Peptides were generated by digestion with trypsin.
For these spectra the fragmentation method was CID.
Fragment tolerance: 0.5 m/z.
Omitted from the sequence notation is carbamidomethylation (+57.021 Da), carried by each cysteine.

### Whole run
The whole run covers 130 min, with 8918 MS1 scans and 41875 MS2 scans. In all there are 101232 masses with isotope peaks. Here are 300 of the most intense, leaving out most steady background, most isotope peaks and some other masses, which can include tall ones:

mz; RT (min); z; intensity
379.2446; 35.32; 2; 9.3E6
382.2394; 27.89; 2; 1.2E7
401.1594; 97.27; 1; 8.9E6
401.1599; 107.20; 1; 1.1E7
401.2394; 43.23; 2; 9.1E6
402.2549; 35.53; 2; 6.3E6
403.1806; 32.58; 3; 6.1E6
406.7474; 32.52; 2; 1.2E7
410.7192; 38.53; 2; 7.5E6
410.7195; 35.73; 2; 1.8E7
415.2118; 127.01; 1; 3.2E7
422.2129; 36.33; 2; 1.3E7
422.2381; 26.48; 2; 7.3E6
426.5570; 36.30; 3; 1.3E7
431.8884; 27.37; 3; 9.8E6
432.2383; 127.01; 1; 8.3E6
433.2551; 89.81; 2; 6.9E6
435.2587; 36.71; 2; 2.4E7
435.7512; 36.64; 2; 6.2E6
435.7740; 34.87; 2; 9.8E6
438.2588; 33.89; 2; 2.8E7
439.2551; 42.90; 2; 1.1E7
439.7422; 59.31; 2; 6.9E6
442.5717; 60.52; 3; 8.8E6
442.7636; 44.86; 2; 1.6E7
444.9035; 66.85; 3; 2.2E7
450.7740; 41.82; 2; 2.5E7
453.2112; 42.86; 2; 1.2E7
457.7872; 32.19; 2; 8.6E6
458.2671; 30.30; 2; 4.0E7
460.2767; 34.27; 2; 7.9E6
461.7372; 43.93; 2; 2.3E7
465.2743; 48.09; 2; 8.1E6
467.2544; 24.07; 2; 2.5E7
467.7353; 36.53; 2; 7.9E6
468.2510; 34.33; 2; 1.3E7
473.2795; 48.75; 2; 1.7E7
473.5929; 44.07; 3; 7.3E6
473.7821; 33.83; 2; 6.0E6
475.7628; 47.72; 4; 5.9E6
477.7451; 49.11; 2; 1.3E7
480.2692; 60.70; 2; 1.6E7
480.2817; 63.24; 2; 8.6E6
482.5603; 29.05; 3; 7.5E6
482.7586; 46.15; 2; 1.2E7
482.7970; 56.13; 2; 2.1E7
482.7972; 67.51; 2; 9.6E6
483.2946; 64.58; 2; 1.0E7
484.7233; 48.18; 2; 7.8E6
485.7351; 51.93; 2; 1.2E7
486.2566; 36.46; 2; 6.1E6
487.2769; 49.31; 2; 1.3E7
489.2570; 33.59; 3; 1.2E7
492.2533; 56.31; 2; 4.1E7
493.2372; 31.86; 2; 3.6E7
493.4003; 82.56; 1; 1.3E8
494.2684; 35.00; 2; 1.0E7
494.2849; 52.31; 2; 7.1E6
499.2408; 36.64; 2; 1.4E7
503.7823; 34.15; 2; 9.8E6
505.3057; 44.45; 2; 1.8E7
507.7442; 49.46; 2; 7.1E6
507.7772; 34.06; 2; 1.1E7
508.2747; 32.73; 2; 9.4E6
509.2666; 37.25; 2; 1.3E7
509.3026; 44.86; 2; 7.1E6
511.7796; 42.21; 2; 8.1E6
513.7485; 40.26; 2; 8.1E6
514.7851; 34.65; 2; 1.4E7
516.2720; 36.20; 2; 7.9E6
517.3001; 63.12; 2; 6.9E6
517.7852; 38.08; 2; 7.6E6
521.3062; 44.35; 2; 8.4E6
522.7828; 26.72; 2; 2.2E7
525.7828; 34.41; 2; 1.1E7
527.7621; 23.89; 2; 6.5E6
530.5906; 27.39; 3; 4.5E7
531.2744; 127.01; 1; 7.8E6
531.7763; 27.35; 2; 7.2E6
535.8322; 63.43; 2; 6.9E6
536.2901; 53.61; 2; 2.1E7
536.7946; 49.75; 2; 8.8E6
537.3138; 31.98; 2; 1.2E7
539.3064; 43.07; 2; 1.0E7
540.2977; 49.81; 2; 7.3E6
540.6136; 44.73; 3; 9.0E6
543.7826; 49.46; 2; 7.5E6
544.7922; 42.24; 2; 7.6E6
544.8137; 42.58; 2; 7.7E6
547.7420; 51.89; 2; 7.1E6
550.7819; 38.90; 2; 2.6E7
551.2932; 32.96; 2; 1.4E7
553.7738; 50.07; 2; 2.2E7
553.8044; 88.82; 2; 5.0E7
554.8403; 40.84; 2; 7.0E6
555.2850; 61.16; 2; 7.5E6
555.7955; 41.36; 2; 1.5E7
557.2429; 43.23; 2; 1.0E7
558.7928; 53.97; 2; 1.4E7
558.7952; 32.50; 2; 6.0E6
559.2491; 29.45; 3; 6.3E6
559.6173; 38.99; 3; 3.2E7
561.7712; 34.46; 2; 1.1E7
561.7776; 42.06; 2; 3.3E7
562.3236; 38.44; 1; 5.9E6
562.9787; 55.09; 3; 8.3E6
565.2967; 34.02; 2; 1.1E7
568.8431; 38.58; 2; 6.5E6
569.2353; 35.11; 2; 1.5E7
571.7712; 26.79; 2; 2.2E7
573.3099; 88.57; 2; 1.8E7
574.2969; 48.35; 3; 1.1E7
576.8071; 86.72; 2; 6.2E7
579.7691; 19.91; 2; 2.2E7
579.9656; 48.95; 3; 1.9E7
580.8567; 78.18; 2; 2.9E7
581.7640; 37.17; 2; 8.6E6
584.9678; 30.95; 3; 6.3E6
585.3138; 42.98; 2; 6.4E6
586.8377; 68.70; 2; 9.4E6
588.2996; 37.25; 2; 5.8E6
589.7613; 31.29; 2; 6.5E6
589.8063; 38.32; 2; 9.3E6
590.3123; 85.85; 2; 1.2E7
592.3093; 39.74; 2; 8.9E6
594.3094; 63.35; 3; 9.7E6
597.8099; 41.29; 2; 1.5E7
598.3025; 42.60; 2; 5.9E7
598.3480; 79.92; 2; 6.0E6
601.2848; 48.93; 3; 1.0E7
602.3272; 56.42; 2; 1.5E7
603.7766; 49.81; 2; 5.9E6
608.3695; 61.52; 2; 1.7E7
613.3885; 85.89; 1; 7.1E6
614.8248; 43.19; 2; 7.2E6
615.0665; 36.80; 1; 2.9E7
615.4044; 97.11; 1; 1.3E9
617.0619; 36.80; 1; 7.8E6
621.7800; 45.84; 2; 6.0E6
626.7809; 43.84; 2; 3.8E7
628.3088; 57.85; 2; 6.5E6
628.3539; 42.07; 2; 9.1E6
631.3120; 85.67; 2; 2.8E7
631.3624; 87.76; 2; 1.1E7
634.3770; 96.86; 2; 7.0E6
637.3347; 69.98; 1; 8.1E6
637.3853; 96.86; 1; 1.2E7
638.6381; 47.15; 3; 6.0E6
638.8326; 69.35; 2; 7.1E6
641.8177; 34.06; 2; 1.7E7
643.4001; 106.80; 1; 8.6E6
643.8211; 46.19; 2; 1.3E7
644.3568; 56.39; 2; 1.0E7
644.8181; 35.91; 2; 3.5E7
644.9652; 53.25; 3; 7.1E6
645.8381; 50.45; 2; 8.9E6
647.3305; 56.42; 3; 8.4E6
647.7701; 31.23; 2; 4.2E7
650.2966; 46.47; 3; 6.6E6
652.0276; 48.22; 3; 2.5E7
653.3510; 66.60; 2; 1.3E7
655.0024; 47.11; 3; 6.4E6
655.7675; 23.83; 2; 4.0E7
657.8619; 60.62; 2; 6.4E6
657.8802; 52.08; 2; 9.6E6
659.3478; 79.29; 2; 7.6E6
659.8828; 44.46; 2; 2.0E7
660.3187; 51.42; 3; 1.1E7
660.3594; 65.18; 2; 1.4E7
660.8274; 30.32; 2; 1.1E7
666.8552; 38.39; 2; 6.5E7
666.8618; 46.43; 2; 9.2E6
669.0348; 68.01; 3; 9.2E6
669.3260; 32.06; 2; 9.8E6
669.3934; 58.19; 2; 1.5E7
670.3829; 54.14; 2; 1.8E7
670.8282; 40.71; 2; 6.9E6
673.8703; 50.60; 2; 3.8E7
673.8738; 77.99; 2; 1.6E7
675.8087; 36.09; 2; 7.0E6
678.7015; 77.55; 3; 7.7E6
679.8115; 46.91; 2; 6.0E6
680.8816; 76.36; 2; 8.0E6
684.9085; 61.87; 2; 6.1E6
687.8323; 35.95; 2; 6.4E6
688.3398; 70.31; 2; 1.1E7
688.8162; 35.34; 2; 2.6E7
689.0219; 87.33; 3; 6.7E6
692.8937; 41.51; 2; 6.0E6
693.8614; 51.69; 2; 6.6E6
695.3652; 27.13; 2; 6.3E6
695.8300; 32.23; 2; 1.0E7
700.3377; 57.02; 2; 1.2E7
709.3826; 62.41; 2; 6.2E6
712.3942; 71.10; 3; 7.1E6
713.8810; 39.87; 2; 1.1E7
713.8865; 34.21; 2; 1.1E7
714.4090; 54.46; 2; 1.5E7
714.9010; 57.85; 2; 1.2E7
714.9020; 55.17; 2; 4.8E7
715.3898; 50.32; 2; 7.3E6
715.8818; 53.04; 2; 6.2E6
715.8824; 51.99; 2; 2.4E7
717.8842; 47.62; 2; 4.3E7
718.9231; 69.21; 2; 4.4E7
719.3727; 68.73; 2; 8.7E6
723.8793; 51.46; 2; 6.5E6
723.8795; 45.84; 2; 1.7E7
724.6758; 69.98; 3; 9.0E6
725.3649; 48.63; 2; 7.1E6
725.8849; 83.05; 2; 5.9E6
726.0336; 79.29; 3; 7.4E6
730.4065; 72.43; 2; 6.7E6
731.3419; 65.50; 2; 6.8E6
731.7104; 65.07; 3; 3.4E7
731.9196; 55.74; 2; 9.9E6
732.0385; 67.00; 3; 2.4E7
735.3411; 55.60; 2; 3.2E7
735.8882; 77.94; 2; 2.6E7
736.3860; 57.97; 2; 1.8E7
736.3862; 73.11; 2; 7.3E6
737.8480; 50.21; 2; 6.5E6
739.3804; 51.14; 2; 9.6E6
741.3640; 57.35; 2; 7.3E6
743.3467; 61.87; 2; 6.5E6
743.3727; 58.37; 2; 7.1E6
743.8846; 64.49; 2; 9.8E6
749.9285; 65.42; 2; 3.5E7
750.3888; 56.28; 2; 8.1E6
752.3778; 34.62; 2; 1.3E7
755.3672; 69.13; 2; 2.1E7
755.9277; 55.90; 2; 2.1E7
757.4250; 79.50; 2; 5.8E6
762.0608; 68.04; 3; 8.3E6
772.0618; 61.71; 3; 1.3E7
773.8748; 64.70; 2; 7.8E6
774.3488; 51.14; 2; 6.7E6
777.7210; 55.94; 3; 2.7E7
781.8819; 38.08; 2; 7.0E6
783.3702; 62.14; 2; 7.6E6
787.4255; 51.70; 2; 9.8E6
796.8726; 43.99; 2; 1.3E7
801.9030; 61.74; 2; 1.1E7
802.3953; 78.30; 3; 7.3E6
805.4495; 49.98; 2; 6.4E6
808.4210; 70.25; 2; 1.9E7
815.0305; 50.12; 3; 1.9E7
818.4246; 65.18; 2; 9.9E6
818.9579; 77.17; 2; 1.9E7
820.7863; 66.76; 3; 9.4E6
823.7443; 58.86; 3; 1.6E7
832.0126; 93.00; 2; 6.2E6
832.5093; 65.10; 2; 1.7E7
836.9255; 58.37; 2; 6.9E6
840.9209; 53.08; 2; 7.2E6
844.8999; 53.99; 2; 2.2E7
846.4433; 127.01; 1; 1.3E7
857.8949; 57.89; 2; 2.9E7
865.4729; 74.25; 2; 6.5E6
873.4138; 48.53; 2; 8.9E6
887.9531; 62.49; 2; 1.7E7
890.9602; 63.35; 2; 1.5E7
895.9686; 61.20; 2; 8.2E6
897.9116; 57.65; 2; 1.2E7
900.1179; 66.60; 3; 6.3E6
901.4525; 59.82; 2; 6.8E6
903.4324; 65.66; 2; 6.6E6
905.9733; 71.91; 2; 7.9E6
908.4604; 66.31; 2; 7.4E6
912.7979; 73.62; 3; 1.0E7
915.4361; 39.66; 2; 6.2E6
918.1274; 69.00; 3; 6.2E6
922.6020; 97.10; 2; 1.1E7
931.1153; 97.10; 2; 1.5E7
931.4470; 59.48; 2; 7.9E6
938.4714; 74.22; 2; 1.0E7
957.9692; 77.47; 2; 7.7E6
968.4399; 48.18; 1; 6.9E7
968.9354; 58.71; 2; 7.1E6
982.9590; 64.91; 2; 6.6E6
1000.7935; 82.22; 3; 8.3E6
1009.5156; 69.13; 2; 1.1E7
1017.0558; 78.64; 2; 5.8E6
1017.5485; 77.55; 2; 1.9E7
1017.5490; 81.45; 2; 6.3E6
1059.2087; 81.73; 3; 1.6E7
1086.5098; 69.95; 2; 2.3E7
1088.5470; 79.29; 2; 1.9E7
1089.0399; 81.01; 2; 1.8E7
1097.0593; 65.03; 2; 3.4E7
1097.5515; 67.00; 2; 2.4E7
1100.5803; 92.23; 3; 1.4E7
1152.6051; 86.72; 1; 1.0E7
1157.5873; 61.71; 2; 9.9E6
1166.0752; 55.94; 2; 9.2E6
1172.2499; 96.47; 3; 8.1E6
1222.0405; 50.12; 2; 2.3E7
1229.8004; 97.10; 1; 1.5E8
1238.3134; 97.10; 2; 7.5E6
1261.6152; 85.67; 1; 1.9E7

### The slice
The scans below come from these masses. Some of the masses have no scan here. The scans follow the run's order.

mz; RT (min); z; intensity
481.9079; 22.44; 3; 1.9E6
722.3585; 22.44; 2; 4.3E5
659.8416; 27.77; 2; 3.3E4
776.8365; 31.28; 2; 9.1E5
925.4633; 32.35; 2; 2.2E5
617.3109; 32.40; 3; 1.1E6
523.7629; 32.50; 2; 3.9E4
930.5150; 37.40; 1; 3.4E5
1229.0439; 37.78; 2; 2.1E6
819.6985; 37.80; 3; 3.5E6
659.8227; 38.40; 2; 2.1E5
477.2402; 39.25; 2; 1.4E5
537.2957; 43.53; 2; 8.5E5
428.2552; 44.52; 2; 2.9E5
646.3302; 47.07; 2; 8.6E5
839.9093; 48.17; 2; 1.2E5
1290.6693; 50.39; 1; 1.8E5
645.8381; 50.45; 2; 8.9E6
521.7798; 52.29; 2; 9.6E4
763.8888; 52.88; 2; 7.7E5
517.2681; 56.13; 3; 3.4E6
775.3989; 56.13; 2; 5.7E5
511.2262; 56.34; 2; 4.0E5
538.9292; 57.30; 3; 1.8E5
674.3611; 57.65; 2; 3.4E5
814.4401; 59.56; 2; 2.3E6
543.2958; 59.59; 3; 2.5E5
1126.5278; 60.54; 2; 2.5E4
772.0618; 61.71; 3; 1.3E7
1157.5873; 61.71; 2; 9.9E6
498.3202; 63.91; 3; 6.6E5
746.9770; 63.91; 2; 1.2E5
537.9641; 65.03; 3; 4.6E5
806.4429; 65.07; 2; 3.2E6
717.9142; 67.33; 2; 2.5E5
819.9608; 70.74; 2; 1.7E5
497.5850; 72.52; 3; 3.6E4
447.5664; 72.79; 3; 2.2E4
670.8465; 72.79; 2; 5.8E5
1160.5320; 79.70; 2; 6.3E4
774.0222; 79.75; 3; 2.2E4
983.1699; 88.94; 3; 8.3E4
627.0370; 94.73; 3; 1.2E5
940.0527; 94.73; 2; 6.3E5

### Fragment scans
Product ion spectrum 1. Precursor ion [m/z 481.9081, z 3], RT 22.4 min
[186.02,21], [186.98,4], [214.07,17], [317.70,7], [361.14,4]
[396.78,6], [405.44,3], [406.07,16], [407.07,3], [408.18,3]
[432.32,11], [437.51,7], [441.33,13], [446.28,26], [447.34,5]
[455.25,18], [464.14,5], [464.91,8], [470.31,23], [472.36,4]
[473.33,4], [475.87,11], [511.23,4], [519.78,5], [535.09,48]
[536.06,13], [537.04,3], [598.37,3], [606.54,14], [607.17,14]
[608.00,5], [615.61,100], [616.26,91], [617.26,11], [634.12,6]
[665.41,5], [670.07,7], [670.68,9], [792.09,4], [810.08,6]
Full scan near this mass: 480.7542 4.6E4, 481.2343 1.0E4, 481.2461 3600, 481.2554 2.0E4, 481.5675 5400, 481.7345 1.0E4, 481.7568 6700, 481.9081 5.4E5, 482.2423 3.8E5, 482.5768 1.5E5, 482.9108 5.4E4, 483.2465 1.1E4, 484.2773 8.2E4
Top candidate: NVIHGSDSVESATK
Match confidence: secure
Other possibilities: none
Peak identities: a2 (186.02), b2 (214.07), y6++ (317.70), y7++ (361.14), y4 (406.07), y4 isotope (407.07), b9-H2O++ or b4-H2O (446.28), b9++ (455.25), b4 (464.14), parent-H2O+++ (475.87), b10++ (519.78), y5 (535.09), y5 isotope (536.06), y12-NH3++ or y12-H2O++ (607.17), y12++ (615.61), y6 (634.12), y13++ (665.41), b8 (810.08)

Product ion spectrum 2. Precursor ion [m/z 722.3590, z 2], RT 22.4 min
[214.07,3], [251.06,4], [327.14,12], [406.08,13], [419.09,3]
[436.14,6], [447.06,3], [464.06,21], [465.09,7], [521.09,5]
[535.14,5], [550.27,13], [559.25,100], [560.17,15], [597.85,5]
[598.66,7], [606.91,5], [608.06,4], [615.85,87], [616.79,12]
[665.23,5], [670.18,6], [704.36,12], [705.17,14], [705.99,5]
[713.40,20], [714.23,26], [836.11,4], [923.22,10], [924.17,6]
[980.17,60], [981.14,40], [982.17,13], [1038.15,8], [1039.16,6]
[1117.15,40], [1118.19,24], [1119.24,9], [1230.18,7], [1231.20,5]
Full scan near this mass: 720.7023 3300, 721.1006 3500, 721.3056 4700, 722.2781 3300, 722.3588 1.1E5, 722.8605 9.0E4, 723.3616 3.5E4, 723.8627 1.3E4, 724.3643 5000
The same neutral mass as scan 1, in a different charge state and at about the same time. The peaks in common include scan 1's b2, b4, y4, y5, y12++ and y13++.
Top candidate: NVIHGSDSVESATK
Match confidence: secure
Other possibilities: none
Peak identities: b2 (214.07), b3 (327.14), y4 (406.08), a4 (436.14), b4-NH3 (447.06), b4 (464.06), b4 isotope (465.09), b5 (521.09), y5 (535.14), y11-H2O++ (550.27), y11++ (559.25), b12++ (598.66), y12++ (615.85), y13++ (665.23), b7-H2O (705.17), parent-H2O++ (713.40), parent-NH3++ (714.23), y8 (836.11), y9 (923.22), y9 isotope (924.17), y10 (980.17), y10 isotope (981.14), b10 (1038.15), b10 isotope (1039.16), y11 (1117.15), y11 isotope (1118.19), y12 (1230.18), y12 isotope (1231.20)

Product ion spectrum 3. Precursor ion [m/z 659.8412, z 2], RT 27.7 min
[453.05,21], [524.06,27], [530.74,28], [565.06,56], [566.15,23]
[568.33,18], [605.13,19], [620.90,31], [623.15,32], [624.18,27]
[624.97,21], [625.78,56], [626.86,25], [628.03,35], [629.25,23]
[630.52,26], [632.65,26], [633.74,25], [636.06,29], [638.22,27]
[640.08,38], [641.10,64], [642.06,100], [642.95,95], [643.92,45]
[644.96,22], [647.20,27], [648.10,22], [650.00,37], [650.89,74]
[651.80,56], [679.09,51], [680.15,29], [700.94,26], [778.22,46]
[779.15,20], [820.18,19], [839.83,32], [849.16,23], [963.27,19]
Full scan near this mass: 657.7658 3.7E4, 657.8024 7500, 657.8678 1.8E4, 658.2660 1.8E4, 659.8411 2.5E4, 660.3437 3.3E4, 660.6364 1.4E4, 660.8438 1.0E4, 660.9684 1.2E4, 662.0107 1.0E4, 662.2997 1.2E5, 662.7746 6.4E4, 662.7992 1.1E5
Top candidate: LGGGANAVNPGYTK
Match confidence: probable
Other possibilities: none
Peak identities: b6-NH3 (453.05), b7-NH3 (524.06), y5 (565.06), y5 isotope (566.15), b8 (640.08), parent-H2O++ (650.89), y6 (679.09), y6 isotope (680.15), y7 (778.22), y7 isotope (779.15), y8 (849.16), y9 (963.27)

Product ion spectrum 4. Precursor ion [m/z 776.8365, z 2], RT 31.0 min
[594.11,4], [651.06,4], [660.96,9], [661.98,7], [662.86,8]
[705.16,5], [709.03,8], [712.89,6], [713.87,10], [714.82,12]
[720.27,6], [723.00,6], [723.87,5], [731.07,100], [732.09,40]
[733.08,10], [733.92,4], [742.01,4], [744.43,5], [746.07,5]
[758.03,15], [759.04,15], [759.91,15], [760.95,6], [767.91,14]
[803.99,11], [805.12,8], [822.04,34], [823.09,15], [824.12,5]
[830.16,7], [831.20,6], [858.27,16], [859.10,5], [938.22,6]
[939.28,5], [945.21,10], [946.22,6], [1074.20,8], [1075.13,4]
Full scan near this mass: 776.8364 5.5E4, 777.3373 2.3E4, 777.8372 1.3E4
Top candidate: IDSYEDVPENDEK
Match confidence: secure
Other possibilities: none
Peak identities: b6 (723.00), y6 (731.07), y6 isotope (732.09), parent-H2O++ (767.91), b7 (822.04), b7 isotope (823.09), y7 (830.16), y8 (945.21), y8 isotope (946.22), y9 (1074.20), y9 isotope (1075.13)

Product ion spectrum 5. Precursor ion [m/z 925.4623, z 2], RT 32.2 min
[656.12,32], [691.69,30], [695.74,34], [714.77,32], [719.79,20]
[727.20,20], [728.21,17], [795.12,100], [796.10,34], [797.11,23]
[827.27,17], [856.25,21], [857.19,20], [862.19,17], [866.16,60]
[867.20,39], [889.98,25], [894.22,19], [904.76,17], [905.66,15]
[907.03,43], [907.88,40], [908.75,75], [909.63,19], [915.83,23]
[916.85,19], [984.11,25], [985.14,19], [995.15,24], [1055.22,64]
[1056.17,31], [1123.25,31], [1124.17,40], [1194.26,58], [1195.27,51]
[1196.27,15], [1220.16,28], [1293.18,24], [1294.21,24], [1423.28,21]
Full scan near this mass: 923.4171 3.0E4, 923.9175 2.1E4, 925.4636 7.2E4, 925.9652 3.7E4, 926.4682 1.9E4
Top candidate: AKDIEVAEQAPEYSATK
Match confidence: probable
Other possibilities: none
Peak identities: b6 (656.12), b7 (727.20), y7 (795.12), y7 isotope (796.10), b8 (856.25), y8 (866.16), y8 isotope (867.20), y16++ (889.98), b9 (984.11), b9 isotope (985.14), b10 (1055.22), b10 isotope (1056.17), y10 (1123.25), y11 (1194.26), y11 isotope (1195.27)

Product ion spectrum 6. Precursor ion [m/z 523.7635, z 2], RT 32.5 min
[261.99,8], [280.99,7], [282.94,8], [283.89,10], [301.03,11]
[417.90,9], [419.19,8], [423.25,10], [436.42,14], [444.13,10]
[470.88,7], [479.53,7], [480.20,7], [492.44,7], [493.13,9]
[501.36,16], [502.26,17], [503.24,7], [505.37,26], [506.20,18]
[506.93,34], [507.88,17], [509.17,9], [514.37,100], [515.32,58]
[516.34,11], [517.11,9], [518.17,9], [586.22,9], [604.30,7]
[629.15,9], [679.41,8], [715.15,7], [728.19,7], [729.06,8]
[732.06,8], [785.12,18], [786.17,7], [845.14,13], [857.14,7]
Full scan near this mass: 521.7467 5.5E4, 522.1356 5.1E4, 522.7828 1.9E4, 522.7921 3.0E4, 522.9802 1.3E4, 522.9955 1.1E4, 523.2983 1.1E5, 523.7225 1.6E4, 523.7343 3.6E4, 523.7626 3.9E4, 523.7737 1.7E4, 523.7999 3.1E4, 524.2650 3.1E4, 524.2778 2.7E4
Top candidate: (ac)-M(ox)EVVASAPGK
Match confidence: probable
Other possibilities: none
Peak identities: y3-H2O (282.94), y3 or b2-H2O (301.03), b3 (417.90), parent-H2O++ (514.37), y7 (629.15), y9 (857.14)

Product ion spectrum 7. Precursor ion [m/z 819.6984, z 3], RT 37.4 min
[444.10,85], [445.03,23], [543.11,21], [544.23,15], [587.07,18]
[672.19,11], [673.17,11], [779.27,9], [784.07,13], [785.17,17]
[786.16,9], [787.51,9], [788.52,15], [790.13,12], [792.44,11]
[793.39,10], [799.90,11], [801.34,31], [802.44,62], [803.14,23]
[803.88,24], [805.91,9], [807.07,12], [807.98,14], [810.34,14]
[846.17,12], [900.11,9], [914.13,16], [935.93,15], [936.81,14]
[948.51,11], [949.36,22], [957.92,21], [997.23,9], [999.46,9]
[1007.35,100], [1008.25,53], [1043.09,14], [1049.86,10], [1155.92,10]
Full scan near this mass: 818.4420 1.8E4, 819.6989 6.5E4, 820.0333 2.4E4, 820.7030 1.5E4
Top candidate: EEAEQPTEEPAAEEASSEVPAEK
Match confidence: probable
Other possibilities: none
Peak identities: y4 (444.10), y4 isotope (445.03), y5 (543.11), b5 (587.07), y6 (672.19), b7 (785.17), b7 isotope (786.16), y8 (846.17), b8 (914.13), y18++ (935.93), b18++ (957.92), b19++ (1007.35), b9 (1043.09)

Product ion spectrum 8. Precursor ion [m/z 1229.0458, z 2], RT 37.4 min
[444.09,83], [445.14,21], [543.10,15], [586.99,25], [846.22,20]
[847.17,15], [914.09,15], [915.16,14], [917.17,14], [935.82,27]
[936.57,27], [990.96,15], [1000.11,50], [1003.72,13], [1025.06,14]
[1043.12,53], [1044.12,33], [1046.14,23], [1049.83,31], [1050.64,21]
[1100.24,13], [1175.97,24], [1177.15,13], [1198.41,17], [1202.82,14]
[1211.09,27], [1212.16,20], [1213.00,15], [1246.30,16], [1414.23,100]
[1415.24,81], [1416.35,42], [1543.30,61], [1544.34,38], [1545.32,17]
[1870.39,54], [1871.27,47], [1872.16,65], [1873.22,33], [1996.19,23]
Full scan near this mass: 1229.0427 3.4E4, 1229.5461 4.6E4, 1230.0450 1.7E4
The same neutral mass as scan 7, at another charge and at about the same time. Recurring here: scan 7's b5, b8, b9, y4, y5, y8 and y18++.
Top candidate: EEAEQPTEEPAAEEASSEVPAEK
Match confidence: secure
Other possibilities: none
Peak identities: y4 (444.09), y4 isotope (445.14), y5 (543.10), b5 (586.99), y8 (846.22), b8 (914.09), y9 (917.17), y18++ (935.82), y19-H2O++ (990.96), y19++ (1000.11), b9-H2O (1025.06), b9 (1043.12), b9 isotope (1044.12), y10 (1046.14), y21++ (1100.24), b11 (1211.09), b11 isotope (1212.16), y12 (1246.30), y14 (1414.23), y14 isotope (1415.24), y15 (1543.30), y15 isotope (1544.34), y18 (1870.39), y18 isotope (1871.27)

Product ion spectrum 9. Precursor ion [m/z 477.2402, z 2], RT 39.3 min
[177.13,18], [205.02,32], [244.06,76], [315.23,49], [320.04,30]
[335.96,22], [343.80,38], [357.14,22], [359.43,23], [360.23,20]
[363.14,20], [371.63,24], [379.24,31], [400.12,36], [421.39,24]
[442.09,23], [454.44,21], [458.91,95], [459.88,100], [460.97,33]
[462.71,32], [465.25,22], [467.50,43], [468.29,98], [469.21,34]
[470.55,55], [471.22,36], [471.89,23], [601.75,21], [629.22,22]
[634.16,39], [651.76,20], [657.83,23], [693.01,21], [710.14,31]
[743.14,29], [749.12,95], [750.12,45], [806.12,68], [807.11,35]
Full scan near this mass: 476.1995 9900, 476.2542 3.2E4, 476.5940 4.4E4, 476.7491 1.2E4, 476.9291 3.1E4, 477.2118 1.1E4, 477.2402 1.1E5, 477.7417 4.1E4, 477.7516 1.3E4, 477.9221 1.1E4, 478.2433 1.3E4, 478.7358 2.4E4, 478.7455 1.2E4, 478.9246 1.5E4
Top candidate: FGDYNLPK
Match confidence: secure
Other possibilities: none
Peak identities: a2 (177.13), b2 (205.02), y2 (244.06), b3 (320.04), y3 (357.14), parent-H2O++ (468.29), y4 (471.22), y5 (634.16), b6-NH3 (693.01), b6 (710.14), y6 (749.12), y6 isotope (750.12), y7 (806.12), y7 isotope (807.11)

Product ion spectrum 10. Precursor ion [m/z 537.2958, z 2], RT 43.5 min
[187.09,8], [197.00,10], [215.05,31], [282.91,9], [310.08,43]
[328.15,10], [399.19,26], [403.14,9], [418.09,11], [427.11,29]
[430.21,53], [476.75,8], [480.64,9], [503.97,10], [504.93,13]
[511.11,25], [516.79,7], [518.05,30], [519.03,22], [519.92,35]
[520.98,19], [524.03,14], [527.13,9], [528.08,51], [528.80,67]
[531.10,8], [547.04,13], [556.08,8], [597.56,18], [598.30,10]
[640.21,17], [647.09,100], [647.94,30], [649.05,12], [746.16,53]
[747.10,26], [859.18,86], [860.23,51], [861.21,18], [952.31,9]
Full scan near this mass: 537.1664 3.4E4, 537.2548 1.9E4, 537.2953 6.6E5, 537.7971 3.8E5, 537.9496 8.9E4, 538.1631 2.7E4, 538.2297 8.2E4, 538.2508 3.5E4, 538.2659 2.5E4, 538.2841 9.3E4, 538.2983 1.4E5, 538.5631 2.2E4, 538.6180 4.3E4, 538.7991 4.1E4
Top candidate: LTLVEDVER
Match confidence: secure
Other possibilities: none
Peak identities: a2 (187.09), b2-H2O (197.00), b2 (215.05), b3-H2O (310.08), b3 (328.15), y3 (403.14), b4 (427.11), y7++ (430.21), y8++ (480.64), y4 (518.05), parent-H2O++ (528.08), b5 (556.08), y5 (647.09), y5 isotope (647.94), y6 (746.16), y6 isotope (747.10), y7 (859.18), y7 isotope (860.23)

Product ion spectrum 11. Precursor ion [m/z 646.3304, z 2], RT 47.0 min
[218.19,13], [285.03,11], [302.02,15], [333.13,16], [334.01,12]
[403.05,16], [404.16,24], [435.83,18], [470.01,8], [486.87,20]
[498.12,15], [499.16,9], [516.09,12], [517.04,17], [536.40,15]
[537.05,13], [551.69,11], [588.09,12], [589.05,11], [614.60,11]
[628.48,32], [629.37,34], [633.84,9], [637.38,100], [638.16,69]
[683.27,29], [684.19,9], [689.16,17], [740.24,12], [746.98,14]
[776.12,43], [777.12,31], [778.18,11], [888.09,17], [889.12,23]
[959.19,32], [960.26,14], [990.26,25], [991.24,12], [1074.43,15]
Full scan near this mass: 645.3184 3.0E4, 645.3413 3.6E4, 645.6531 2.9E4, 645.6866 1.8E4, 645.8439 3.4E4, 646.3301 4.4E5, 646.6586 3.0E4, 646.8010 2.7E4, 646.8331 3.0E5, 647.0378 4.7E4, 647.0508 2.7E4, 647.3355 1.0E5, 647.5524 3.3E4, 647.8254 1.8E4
Top candidate: WDTISTAIAN(deam)AK
Match confidence: secure
Other possibilities: none
Peak identities: b2 (302.02), y3 (333.13), b3 (403.05), y4 (404.16), b4-H2O (498.12), b4 (516.09), y5 (517.04), y6 (588.09), parent-H2O++ (637.38), y7 (689.16), y8 (776.12), b8 (888.09), y9 (889.12), b9 (959.19), b9 isotope (960.26), y10 (990.26), y10 isotope (991.24), b10 (1074.43)

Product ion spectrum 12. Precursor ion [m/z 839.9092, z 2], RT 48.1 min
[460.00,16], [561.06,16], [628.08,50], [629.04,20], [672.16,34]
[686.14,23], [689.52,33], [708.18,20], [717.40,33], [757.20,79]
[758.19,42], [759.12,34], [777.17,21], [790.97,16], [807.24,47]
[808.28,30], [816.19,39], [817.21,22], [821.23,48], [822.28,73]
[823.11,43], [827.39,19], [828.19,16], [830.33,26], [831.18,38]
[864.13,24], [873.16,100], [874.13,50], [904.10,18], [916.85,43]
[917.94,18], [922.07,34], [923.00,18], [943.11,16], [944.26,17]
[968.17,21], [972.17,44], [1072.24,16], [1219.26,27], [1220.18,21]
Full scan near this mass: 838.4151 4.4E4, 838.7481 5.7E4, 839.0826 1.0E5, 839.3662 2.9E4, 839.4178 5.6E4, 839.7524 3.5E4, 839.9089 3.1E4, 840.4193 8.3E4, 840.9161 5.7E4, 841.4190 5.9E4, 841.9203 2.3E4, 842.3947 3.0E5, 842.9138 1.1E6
Top candidate: SCLVFEDAPSGVQAAK
Match confidence: probable
Other possibilities: none
Peak identities: b4 (460.00), a6 (708.18), y8 (757.20), y8 isotope (758.19), b8-H2O (904.10), b8 (922.07), b8 isotope (923.00), y10 (943.11), y11 (1072.24), y12 (1219.26), y12 isotope (1220.18)

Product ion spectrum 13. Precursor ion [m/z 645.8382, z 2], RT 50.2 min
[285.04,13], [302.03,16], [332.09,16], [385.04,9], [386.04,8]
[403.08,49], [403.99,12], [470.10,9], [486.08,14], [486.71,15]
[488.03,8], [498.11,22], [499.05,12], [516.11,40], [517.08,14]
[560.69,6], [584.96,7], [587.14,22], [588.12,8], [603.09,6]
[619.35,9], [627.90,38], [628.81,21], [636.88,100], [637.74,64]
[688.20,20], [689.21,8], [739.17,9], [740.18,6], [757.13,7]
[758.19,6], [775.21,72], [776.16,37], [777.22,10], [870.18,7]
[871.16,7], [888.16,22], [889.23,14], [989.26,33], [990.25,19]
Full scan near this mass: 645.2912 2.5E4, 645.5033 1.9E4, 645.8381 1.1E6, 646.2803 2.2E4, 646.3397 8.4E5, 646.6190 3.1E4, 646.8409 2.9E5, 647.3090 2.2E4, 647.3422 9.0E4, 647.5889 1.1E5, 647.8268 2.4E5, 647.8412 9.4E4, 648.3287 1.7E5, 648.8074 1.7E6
Top candidate: WDTISTAIANAK
Match confidence: secure
Other possibilities: none
Peak identities: b2 (302.03), y3 (332.09), b3-H2O or y4-H2O (385.04), y4 or b3 (403.08), a4 (488.03), b4-H2O or y5-H2O (498.11), y5 or b4 (516.11), b5-H2O (584.96), y6 (587.14), y6 isotope (588.12), b5 (603.09), parent-H2O++ (636.88), y7 (688.20), y7 isotope (689.21), y8 (775.21), y8 isotope (776.16), b8 or y9 (888.16), y10 (989.26), y10 isotope (990.25)

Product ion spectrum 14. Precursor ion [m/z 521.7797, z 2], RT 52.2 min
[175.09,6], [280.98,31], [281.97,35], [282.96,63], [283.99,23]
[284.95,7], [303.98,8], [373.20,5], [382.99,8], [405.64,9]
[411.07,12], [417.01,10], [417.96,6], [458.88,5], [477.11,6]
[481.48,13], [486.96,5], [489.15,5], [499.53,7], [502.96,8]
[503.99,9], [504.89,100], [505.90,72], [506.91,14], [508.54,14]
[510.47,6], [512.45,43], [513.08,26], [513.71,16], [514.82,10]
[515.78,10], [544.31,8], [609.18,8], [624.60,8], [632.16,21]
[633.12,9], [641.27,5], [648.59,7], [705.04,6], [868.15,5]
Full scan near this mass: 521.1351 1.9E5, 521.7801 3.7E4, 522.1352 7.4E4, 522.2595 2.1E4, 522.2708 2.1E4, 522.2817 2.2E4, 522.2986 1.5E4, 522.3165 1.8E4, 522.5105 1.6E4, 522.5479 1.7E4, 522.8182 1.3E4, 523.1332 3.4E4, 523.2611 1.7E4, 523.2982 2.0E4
Top candidate: (pyro)-QSVINTLER
Match confidence: favoured
Other possibilities: none
Peak identities: y1 (175.09), b3-NH3 (280.98), y2 (303.98), y6++ (373.20), b4 (411.07), y3 (417.01), parent-H2O++ (512.45), b6-NH3 (609.18), y5 (632.16), y5 isotope (633.12), b8 (868.15)

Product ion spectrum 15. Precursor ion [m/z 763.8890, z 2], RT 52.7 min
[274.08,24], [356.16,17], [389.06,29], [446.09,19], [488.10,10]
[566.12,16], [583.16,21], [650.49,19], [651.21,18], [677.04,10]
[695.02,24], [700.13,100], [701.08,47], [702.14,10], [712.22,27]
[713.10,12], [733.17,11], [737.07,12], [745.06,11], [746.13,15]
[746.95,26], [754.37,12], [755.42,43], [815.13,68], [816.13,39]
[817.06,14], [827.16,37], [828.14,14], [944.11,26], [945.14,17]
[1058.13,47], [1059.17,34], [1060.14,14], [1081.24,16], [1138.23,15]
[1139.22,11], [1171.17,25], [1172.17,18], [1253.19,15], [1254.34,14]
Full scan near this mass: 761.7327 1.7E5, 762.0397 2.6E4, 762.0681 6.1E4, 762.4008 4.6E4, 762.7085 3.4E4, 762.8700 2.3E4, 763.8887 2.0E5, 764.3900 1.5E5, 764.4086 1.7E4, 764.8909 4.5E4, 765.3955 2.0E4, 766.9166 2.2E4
Top candidate: LLELNEDPDVDVR
Match confidence: secure
Other possibilities: none
Peak identities: y2 (274.08), b3 (356.16), y3 (389.06), y4 (488.10), b5-NH3 (566.12), b5 (583.16), y11++ (650.49), b6-NH3 (695.02), y6 (700.13), y6 isotope (701.08), b6 (712.22), b6 isotope (713.10), y7 (815.13), y7 isotope (816.13), b7 (827.16), b7 isotope (828.14), y8 (944.11), y8 isotope (945.14), y9 (1058.13), y9 isotope (1059.17), b10 (1138.23), b10 isotope (1139.22), y10 (1171.17), y10 isotope (1172.17), b11 (1253.19), b11 isotope (1254.34)

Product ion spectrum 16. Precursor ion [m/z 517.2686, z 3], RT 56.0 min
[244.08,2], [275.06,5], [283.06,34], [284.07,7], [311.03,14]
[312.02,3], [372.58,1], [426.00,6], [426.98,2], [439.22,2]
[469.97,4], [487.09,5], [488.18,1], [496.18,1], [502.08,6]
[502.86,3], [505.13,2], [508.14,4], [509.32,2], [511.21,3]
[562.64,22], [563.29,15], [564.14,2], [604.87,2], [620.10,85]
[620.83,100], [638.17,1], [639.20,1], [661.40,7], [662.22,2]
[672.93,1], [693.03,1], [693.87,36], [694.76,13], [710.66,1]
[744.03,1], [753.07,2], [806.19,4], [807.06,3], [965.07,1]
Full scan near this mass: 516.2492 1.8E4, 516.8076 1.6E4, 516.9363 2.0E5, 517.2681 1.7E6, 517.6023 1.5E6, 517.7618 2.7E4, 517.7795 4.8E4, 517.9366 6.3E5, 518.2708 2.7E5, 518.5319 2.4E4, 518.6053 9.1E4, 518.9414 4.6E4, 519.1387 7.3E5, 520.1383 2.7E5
Top candidate: YFDPLGLAADPDKK
Match confidence: secure
Other possibilities: none
Peak identities: y2 (275.06), a2 (283.06), b2 (311.03), b3 (426.00), b3 isotope (426.98), b8++ (439.22), y4 (487.09), y4 isotope (488.18), parent-H2O+++ (511.21), y11++ (562.64), y12++ (620.10), y13++ (693.87), b7 (806.19)

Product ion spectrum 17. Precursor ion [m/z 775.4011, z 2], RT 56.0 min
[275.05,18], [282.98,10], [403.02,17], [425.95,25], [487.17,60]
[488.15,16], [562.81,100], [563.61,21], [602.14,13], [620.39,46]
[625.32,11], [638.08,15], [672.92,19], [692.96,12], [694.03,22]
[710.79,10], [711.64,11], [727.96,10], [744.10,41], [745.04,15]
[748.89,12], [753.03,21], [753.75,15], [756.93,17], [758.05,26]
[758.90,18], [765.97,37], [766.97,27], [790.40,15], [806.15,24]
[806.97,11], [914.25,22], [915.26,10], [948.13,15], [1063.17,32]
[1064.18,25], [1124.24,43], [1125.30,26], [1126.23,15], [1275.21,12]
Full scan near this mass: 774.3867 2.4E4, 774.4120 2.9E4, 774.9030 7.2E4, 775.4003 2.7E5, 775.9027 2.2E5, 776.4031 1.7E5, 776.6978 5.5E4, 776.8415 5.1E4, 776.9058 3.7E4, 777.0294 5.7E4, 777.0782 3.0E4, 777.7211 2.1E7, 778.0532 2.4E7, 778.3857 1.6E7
Same neutral mass as scan 16, in a different charge state and at about the same time. Shared peaks include scan 16's b3, b7, y2, y4, y11++ and y12++.
Top candidate: YFDPLGLAADPDKK
Match confidence: secure
Other possibilities: none
Peak identities: y2 (275.05), a2 (282.98), b3 (425.95), y4 (487.17), y4 isotope (488.15), y11++ (562.81), y5 (602.14), y12++ (620.39), y6 (672.92), b6 (692.96), y7 (744.10), y7 isotope (745.04), parent-H2O++ (765.97), b7 (806.15), b7 isotope (806.97), y9 (914.25), y9 isotope (915.26), b9 (948.13), b10 (1063.17), b10 isotope (1064.18), y11 (1124.24), y11 isotope (1125.30), b12 (1275.21)

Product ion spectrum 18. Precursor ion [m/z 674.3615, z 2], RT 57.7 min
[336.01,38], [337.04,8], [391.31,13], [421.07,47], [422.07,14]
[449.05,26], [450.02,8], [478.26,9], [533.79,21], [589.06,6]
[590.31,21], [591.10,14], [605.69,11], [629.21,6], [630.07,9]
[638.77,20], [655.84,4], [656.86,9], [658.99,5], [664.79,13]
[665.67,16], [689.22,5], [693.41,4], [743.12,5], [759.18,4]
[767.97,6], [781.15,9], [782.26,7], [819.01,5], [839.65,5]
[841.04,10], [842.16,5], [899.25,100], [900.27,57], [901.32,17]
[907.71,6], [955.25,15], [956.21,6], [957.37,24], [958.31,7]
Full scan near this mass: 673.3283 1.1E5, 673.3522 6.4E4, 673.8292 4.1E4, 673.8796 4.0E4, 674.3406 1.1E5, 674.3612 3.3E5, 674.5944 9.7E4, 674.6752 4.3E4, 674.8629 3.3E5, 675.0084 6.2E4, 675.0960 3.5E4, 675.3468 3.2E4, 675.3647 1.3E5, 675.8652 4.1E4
Top candidate: YGDIPLVDLQSK
Match confidence: probable
Other possibilities: none
Peak identities: b3 (336.01), a4 (421.07), b4 (449.05), b4 isotope (450.02), y5 (590.31), y6 (689.22), y8 (899.25), y8 isotope (900.27)

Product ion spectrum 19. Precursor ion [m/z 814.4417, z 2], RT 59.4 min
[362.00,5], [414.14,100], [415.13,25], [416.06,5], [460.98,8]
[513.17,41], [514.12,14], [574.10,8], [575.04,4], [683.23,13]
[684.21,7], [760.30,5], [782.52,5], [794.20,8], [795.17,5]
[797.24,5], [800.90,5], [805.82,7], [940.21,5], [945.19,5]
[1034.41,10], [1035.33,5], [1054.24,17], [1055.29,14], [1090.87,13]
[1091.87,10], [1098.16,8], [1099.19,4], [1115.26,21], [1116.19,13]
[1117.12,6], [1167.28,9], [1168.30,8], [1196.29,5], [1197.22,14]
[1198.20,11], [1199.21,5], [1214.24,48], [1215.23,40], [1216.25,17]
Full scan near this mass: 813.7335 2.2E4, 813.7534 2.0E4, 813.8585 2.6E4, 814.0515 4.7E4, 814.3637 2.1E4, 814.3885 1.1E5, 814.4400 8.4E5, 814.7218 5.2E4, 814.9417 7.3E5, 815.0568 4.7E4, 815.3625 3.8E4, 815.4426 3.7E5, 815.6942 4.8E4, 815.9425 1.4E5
Top candidate: M(ox)VDVLNEQGIVPGIK
Match confidence: secure
Other possibilities: none
Peak identities: b3 (362.00), y4 (414.14), y4 isotope (415.13), b4 (460.98), y5 (513.17), y5 isotope (514.12), b5 (574.10), y7 (683.23), y7 isotope (684.21), y8-NH3 (794.20), y9 (940.21), b8 (945.19), y10 (1054.24), y10 isotope (1055.29), b10 (1115.26), b10 isotope (1116.19), y11 (1167.28), y11 isotope (1168.30), b11-H2O (1196.29), b11 (1214.24), b11 isotope (1215.23)

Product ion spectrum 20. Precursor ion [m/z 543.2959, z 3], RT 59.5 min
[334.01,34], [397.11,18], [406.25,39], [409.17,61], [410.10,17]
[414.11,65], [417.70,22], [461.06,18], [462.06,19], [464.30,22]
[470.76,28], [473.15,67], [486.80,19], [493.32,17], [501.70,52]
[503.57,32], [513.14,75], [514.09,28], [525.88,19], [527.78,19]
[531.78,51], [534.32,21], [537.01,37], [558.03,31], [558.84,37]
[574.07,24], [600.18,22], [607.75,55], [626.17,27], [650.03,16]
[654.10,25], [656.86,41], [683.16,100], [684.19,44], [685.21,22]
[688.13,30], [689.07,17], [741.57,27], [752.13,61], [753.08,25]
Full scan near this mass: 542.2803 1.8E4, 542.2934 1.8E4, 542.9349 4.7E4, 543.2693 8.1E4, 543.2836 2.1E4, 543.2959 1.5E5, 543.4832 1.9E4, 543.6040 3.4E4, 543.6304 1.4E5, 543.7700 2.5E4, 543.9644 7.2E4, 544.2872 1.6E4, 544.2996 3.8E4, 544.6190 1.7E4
Same neutral mass as scan 19, in a different charge state and at about the same time. Shared peaks include scan 19's b4, b5, y4 and y5.
Top candidate: M(ox)VDVLNEQGIVPGIK
Match confidence: secure
Other possibilities: none
Peak identities: a3 (334.01), y8++ (406.25), b7++ (409.17), y4 (414.11), b4 (461.06), y9++ (470.76), b8++ (473.15), b9++ (501.70), y5 (513.14), y5 isotope (514.09), y10++ (527.78), b10++ (558.03), b5 (574.07), b11++ (607.75), y6 (626.17), b6 (688.13), b6 isotope (689.07)

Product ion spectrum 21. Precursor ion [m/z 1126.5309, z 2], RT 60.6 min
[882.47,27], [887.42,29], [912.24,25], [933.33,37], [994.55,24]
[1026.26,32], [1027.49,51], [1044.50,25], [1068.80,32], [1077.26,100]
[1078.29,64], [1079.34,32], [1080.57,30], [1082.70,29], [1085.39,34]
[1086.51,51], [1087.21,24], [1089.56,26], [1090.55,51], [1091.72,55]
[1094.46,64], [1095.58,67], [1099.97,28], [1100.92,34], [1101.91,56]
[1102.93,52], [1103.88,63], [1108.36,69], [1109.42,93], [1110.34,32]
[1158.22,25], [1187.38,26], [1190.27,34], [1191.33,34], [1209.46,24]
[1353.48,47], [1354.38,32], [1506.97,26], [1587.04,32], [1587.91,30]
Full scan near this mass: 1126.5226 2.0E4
Top candidate: TVEYNEYYLGQM(ox)NELLTR
Match confidence: uncertain
Other possibilities: none
Peak identities: y16++ (1026.26), y9 (1077.26), y9 isotope (1078.29), b9-NH3 (1158.22), y10 (1190.27), y11 (1353.48), y11 isotope (1354.38)

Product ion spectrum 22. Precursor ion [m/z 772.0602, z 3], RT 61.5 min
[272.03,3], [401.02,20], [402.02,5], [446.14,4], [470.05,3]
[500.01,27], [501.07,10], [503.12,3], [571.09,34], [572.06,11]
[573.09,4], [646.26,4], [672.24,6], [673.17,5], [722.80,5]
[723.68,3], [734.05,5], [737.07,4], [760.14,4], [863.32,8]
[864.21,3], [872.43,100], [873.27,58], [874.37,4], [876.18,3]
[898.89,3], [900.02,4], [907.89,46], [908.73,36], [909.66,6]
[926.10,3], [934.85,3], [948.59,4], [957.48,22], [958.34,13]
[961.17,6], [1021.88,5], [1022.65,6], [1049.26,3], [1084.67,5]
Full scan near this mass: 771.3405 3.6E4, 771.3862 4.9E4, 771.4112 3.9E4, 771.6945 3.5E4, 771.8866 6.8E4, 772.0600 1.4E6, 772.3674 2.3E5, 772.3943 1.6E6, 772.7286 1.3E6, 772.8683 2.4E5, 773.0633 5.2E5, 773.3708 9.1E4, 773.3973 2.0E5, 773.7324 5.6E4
Top candidate: (ac)-ASAEVAPTTTPLQETETVEVAK
Match confidence: probable
Other possibilities: none
Peak identities: b3 (272.03), b4 (401.02), b4 isotope (402.02), y4 (446.14), b5 (500.01), b5 isotope (501.07), y9++ (503.12), b6 (571.09), b6 isotope (572.06), y6 (646.26), y12++ (672.24), y13++ (722.80), y16-H2O++ (863.32), y16++ (872.43), y17++ (907.89), b18++ (934.85), y18++ (957.48), y19++ (1021.88), b21++ (1084.67)

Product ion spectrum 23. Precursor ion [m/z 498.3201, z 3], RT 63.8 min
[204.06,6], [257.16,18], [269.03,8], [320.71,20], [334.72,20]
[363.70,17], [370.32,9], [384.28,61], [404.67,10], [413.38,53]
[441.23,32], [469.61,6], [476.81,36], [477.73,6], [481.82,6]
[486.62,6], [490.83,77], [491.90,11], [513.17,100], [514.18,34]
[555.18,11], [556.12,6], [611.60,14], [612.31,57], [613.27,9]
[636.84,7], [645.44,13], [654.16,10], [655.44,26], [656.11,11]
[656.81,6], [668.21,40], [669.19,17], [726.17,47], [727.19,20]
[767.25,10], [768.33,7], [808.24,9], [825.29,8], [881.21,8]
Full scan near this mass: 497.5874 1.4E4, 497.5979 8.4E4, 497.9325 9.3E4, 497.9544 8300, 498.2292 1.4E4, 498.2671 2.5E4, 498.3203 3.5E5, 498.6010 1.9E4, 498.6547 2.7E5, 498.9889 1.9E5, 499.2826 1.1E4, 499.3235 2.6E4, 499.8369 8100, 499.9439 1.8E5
Top candidate: VKVDLIVNVPVLGK
Match confidence: probable
Other possibilities: none
Peak identities: y2 (204.06), y5++ (257.16), b6++ (334.72), y7++ (363.70), b7++ (384.28), y8++ (413.38), b8++ (441.23), y9++ (469.61), b9-H2O++ (481.82), b9++ (490.83), y5 (513.17), y5 isotope (514.18), b5 (555.18), y6 (612.31), y6 isotope (613.27), b12++ (645.44), b6 (668.21), b6 isotope (669.19), y7 (726.17), y7 isotope (727.19), b7 (767.25), y8 (825.29), b8 (881.21)

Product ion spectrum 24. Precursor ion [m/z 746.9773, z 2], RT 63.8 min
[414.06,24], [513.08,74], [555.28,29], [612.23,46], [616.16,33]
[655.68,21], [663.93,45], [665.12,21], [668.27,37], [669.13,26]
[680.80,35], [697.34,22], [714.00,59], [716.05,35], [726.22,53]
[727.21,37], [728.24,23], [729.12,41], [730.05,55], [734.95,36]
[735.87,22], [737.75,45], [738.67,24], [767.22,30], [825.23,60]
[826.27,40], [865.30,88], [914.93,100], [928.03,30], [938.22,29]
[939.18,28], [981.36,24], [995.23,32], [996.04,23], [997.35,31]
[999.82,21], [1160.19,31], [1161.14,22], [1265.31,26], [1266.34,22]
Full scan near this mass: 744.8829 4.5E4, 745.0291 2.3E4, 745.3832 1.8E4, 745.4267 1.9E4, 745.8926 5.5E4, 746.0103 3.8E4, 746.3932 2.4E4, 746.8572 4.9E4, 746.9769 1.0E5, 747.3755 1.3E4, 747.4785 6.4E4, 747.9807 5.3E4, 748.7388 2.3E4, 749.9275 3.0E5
The same neutral mass as scan 23, at another charge and at about the same time. Shared peaks include that scan's b5, b6, b7, y5, y6, y7 and y8.
Top candidate: VKVDLIVNVPVLGK
Match confidence: secure
Other possibilities: none
Peak identities: a4 (414.06), y5 (513.08), b5 (555.28), y6 (612.23), b6 (668.27), y13++ (697.34), y7 (726.22), parent-H2O++ (737.75), b7 (767.22), y8 (825.23), y8 isotope (826.27), y9 (938.22), y12 (1265.31), y12 isotope (1266.34)

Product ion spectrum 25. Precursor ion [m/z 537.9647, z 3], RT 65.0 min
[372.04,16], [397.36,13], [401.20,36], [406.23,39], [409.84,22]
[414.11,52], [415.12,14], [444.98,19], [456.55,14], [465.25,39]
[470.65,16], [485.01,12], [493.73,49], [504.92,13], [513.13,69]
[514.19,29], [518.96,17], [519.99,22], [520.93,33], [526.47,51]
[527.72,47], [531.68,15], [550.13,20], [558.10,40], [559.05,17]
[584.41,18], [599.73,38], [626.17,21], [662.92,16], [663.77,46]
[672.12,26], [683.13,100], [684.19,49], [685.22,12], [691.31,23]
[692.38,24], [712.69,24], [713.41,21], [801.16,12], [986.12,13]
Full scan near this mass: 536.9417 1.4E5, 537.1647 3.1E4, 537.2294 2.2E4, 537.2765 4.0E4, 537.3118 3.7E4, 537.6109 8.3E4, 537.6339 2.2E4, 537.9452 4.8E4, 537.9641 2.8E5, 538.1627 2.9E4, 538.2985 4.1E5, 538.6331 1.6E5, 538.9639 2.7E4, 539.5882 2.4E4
Compared with scan 20, this peptide measures about 15.99 Da lighter. The peaks in common include scan 20's y4, y5, y6, y8++ and y9++. Moved by the same mass, divided by the ion's charge: scan 20's b4 to 444.98, b5 to 558.10, b6 to 672.12, b7++ to 401.20, b8++ to 465.25.
Top candidate: MVDVLNEQGIVPGIK
Match confidence: secure
Other possibilities: none
Peak identities: b7++ (401.20), y8++ (406.23), y4 (414.11), y4 isotope (415.12), b4 (444.98), b8++ (465.25), y9++ (470.65), b9++ (493.73), y5 (513.13), y5 isotope (514.19), b10++ (550.13), b5 (558.10), b5 isotope (559.05), y11++ (584.41), b11++ (599.73), y6 (626.17), b6 (672.12), y7 (683.13), y7 isotope (684.19), y13++ (691.31), b7 (801.16), b9 (986.12)

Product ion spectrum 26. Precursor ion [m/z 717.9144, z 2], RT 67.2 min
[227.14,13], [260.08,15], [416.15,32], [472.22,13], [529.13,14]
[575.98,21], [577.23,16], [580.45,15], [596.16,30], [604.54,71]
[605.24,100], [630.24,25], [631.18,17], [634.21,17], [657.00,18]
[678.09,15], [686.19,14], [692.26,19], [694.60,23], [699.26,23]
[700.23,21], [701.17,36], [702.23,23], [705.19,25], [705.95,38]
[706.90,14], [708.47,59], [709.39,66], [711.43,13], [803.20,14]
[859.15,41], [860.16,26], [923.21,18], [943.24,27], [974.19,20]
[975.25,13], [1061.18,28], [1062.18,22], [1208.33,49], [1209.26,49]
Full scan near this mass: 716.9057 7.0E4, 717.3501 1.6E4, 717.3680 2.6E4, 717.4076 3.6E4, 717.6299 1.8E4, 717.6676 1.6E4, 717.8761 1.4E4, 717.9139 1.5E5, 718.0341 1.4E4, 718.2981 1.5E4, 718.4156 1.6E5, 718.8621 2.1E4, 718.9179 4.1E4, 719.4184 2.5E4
Top candidate: LIFSDGTATLGVLK
Match confidence: secure
Other possibilities: none
Peak identities: b2 (227.14), y2 (260.08), y4 (416.15), y5 (529.13), b5 (575.98), y12++ (604.54), y6 (630.24), y7 (701.17), parent-H2O++ (708.47), y9 (859.15), y9 isotope (860.16), y10 (974.19), y10 isotope (975.25), y11 (1061.18), y11 isotope (1062.18), y12 (1208.33)

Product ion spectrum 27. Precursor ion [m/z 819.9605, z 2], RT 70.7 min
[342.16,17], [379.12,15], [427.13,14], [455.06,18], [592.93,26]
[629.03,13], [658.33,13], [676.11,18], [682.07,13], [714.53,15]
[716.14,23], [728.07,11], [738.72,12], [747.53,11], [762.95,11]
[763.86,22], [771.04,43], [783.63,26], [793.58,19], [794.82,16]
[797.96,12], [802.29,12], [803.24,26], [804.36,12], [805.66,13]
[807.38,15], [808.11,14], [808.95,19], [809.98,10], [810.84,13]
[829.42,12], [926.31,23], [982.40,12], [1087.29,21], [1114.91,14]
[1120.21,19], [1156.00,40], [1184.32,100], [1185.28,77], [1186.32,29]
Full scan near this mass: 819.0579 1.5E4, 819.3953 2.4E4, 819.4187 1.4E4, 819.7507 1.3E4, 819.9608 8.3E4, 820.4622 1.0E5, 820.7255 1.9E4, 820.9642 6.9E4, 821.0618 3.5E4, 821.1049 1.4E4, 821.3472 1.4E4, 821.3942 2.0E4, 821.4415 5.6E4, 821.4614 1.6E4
Top candidate: LPLMPEEVTGLQALK
Match confidence: secure
Other possibilities: none
Peak identities: a4 (427.13), b4 (455.06), y11++ (592.93), y6 (629.03), y12++ (658.33), parent-H2O++ (810.84), y8 (829.42), y10 (1087.29), y11 (1184.32), y11 isotope (1185.28)

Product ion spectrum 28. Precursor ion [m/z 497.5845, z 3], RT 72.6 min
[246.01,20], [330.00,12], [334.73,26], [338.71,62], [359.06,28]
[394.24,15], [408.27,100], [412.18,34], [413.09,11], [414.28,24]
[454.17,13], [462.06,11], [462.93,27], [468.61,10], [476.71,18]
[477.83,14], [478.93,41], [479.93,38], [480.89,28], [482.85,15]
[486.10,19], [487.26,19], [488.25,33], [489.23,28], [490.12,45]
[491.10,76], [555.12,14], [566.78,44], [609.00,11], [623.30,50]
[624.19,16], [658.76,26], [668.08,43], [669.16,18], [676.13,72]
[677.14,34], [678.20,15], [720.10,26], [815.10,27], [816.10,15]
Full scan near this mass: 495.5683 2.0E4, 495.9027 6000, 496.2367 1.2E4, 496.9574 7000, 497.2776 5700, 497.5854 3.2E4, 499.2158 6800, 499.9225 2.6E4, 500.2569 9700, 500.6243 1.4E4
Top candidate: HSIGCLFWMLAR
Match confidence: secure
Other possibilities: none
Peak identities: y2 (246.01), b6++ (334.73), y5++ (338.71), y3 (359.06), b7++ (408.27), y6++ (412.18), y7++ (468.61), y4 (490.12), b5 (555.12), b9++ (566.78), b10++ (623.30), b11++ (658.76), b6 (668.08), b6 isotope (669.16), y5 (676.13), b7 (815.10), b7 isotope (816.10)

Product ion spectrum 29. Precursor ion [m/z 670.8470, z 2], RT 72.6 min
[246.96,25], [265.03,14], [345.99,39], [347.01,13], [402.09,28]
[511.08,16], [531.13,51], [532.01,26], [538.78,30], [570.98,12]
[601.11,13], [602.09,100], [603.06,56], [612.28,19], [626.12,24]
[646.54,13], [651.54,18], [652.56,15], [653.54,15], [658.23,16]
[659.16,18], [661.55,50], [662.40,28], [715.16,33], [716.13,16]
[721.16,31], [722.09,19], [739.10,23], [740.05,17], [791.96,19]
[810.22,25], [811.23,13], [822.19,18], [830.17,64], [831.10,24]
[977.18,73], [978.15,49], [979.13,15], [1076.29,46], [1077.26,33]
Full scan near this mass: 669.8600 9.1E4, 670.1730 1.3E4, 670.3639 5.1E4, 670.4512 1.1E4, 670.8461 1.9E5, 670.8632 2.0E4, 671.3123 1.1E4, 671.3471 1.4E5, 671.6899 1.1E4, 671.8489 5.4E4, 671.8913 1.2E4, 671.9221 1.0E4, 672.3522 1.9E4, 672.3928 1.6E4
Top candidate: YTVFDIAENLR
Match confidence: secure
Other possibilities: none
Peak identities: b2-H2O (246.96), b2 (265.03), b3-H2O (345.99), y3 (402.09), b4 (511.08), y4 (531.13), y9++ (538.78), y5 (602.09), b5 (626.12), parent-H2O++ (661.55), y6 (715.16), y6 isotope (716.13), b6-H2O (721.16), b6-H2O isotope (722.09), b6 (739.10), b7 (810.22), b7 isotope (811.23), y7 (830.17), y7 isotope (831.10), y8 (977.18), y8 isotope (978.15), y9 (1076.29), y9 isotope (1077.26)

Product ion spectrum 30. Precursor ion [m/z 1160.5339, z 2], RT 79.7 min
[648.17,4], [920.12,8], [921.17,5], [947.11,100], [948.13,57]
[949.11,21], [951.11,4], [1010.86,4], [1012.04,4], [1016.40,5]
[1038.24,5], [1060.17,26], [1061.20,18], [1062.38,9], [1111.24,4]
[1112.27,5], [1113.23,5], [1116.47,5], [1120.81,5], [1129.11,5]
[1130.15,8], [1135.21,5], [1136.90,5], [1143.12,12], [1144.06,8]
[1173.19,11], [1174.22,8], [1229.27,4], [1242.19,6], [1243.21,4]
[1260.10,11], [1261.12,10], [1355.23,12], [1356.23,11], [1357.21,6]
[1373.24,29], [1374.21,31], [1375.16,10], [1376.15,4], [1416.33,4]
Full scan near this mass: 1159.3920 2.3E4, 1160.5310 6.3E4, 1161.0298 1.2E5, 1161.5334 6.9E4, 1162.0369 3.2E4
Top candidate: LWASSDDEGWLLPSDAESWR
Match confidence: probable
Other possibilities: none
Peak identities: y5 (648.17), y8 (947.11), y8 isotope (948.13), y18++ (1010.86), y9 (1060.17), y9 isotope (1061.20), b10-H2O (1129.11), y10 (1173.19), y10 isotope (1174.22), b11-H2O (1242.19), b11-H2O isotope (1243.21), b11 (1260.10), b11 isotope (1261.12), b12-H2O (1355.23), b12-H2O isotope (1356.23), b12 (1373.24), b12 isotope (1374.21), y12 (1416.33)

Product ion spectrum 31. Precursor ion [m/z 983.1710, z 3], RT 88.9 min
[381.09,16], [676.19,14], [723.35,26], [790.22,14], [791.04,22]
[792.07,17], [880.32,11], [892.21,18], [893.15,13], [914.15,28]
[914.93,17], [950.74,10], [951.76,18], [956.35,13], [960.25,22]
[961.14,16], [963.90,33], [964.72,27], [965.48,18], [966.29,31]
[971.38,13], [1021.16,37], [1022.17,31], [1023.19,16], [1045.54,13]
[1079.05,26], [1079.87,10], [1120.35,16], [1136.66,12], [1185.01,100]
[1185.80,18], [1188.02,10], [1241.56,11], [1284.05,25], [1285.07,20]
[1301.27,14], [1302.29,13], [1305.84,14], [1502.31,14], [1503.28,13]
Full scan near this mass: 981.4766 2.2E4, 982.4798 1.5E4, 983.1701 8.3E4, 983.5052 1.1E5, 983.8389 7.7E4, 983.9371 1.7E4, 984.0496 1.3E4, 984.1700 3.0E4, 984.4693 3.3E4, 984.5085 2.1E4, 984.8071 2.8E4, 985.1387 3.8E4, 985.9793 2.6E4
Top candidate: YGQAGEALGLDLLSNPDLVETDPVVSFK
Match confidence: probable
Other possibilities: none
Peak identities: y3 (381.09), y6 (676.19), y13++ (723.35), b8 (790.22), y7 or b16-H2O++ (791.04), y16++ (880.32), y8 (892.21), y8 isotope (893.15), b18++ (914.15), b10 (960.25), b10 isotope (961.14), b19++ (963.90), y9 (1021.16), b21++ (1079.05), y10 (1120.35), b23++ (1185.01), b25++ (1284.05), b13 (1301.27), b13 isotope (1302.29)

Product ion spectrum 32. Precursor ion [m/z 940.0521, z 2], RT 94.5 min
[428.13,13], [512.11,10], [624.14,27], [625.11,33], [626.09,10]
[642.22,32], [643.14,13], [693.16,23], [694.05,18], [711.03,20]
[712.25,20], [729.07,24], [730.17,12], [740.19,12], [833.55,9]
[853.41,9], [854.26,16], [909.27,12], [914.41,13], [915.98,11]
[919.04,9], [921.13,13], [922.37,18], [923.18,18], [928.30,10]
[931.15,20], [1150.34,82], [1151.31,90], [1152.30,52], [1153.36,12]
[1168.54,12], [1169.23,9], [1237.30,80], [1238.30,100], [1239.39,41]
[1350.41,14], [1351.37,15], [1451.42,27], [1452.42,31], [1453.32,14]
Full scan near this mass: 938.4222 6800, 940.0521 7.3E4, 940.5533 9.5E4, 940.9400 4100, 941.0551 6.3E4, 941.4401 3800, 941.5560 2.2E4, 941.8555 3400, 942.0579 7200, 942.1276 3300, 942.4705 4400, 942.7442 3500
Top candidate: ITNVTLSPSIIFGYLLK
Match confidence: probable
Other possibilities: none
Peak identities: b4 (428.13), b5-NH3 (512.11), b6-H2O (624.14), b6-NH3 (625.11), b6-NH3 isotope (626.09), b6 (642.22), b6 isotope (643.14), b7-H2O (711.03), b7-NH3 (712.25), b7 (729.07), b7 isotope (730.17), y6 (740.19), y7 (853.41), y10 (1150.34), y11 (1237.30), y12 (1350.41), y12 isotope (1351.37), y13 (1451.42), y13 isotope (1452.42)

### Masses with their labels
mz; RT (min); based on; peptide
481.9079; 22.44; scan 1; NVIHGSDSVESATK
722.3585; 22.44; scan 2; NVIHGSDSVESATK
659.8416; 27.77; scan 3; LGGGANAVNPGYTK
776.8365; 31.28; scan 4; IDSYEDVPENDEK
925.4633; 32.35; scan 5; AKDIEVAEQAPEYSATK
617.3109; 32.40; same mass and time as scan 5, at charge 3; AKDIEVAEQAPEYSATK
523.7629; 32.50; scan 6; (ac)-M(ox)EVVASAPGK
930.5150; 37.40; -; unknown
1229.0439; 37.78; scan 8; EEAEQPTEEPAAEEASSEVPAEK
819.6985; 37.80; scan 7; EEAEQPTEEPAAEEASSEVPAEK
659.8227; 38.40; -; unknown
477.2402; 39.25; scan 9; FGDYNLPK
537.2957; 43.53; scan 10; LTLVEDVER
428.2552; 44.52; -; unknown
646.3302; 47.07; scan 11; WDTISTAIAN(deam)AK
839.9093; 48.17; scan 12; SCLVFEDAPSGVQAAK
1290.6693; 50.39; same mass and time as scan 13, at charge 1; WDTISTAIANAK
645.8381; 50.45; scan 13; WDTISTAIANAK
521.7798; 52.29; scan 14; (pyro)-QSVINTLER (uncertain)
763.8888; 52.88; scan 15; LLELNEDPDVDVR
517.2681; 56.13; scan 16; YFDPLGLAADPDKK
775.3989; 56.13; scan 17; YFDPLGLAADPDKK
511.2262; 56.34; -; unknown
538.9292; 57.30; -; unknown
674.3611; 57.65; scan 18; YGDIPLVDLQSK
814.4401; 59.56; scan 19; M(ox)VDVLNEQGIVPGIK
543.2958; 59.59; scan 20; M(ox)VDVLNEQGIVPGIK
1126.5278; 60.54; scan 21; TVEYNEYYLGQM(ox)NELLTR (uncertain)
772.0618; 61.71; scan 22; (ac)-ASAEVAPTTTPLQETETVEVAK
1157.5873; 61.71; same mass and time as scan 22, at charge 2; (ac)-ASAEVAPTTTPLQETETVEVAK
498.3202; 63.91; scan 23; VKVDLIVNVPVLGK
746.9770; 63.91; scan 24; VKVDLIVNVPVLGK
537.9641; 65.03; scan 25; MVDVLNEQGIVPGIK
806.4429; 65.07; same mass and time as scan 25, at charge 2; MVDVLNEQGIVPGIK
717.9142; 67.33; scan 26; LIFSDGTATLGVLK
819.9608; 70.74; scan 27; LPLMPEEVTGLQALK
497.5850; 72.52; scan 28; HSIGCLFWMLAR
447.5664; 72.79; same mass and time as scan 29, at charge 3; YTVFDIAENLR
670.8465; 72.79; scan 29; YTVFDIAENLR
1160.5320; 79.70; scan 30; LWASSDDEGWLLPSDAESWR
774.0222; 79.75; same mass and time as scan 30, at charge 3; LWASSDDEGWLLPSDAESWR
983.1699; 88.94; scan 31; YGQAGEALGLDLLSNPDLVETDPVVSFK
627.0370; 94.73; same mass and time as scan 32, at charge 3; ITNVTLSPSIIFGYLLK
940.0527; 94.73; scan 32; ITNVTLSPSIIFGYLLK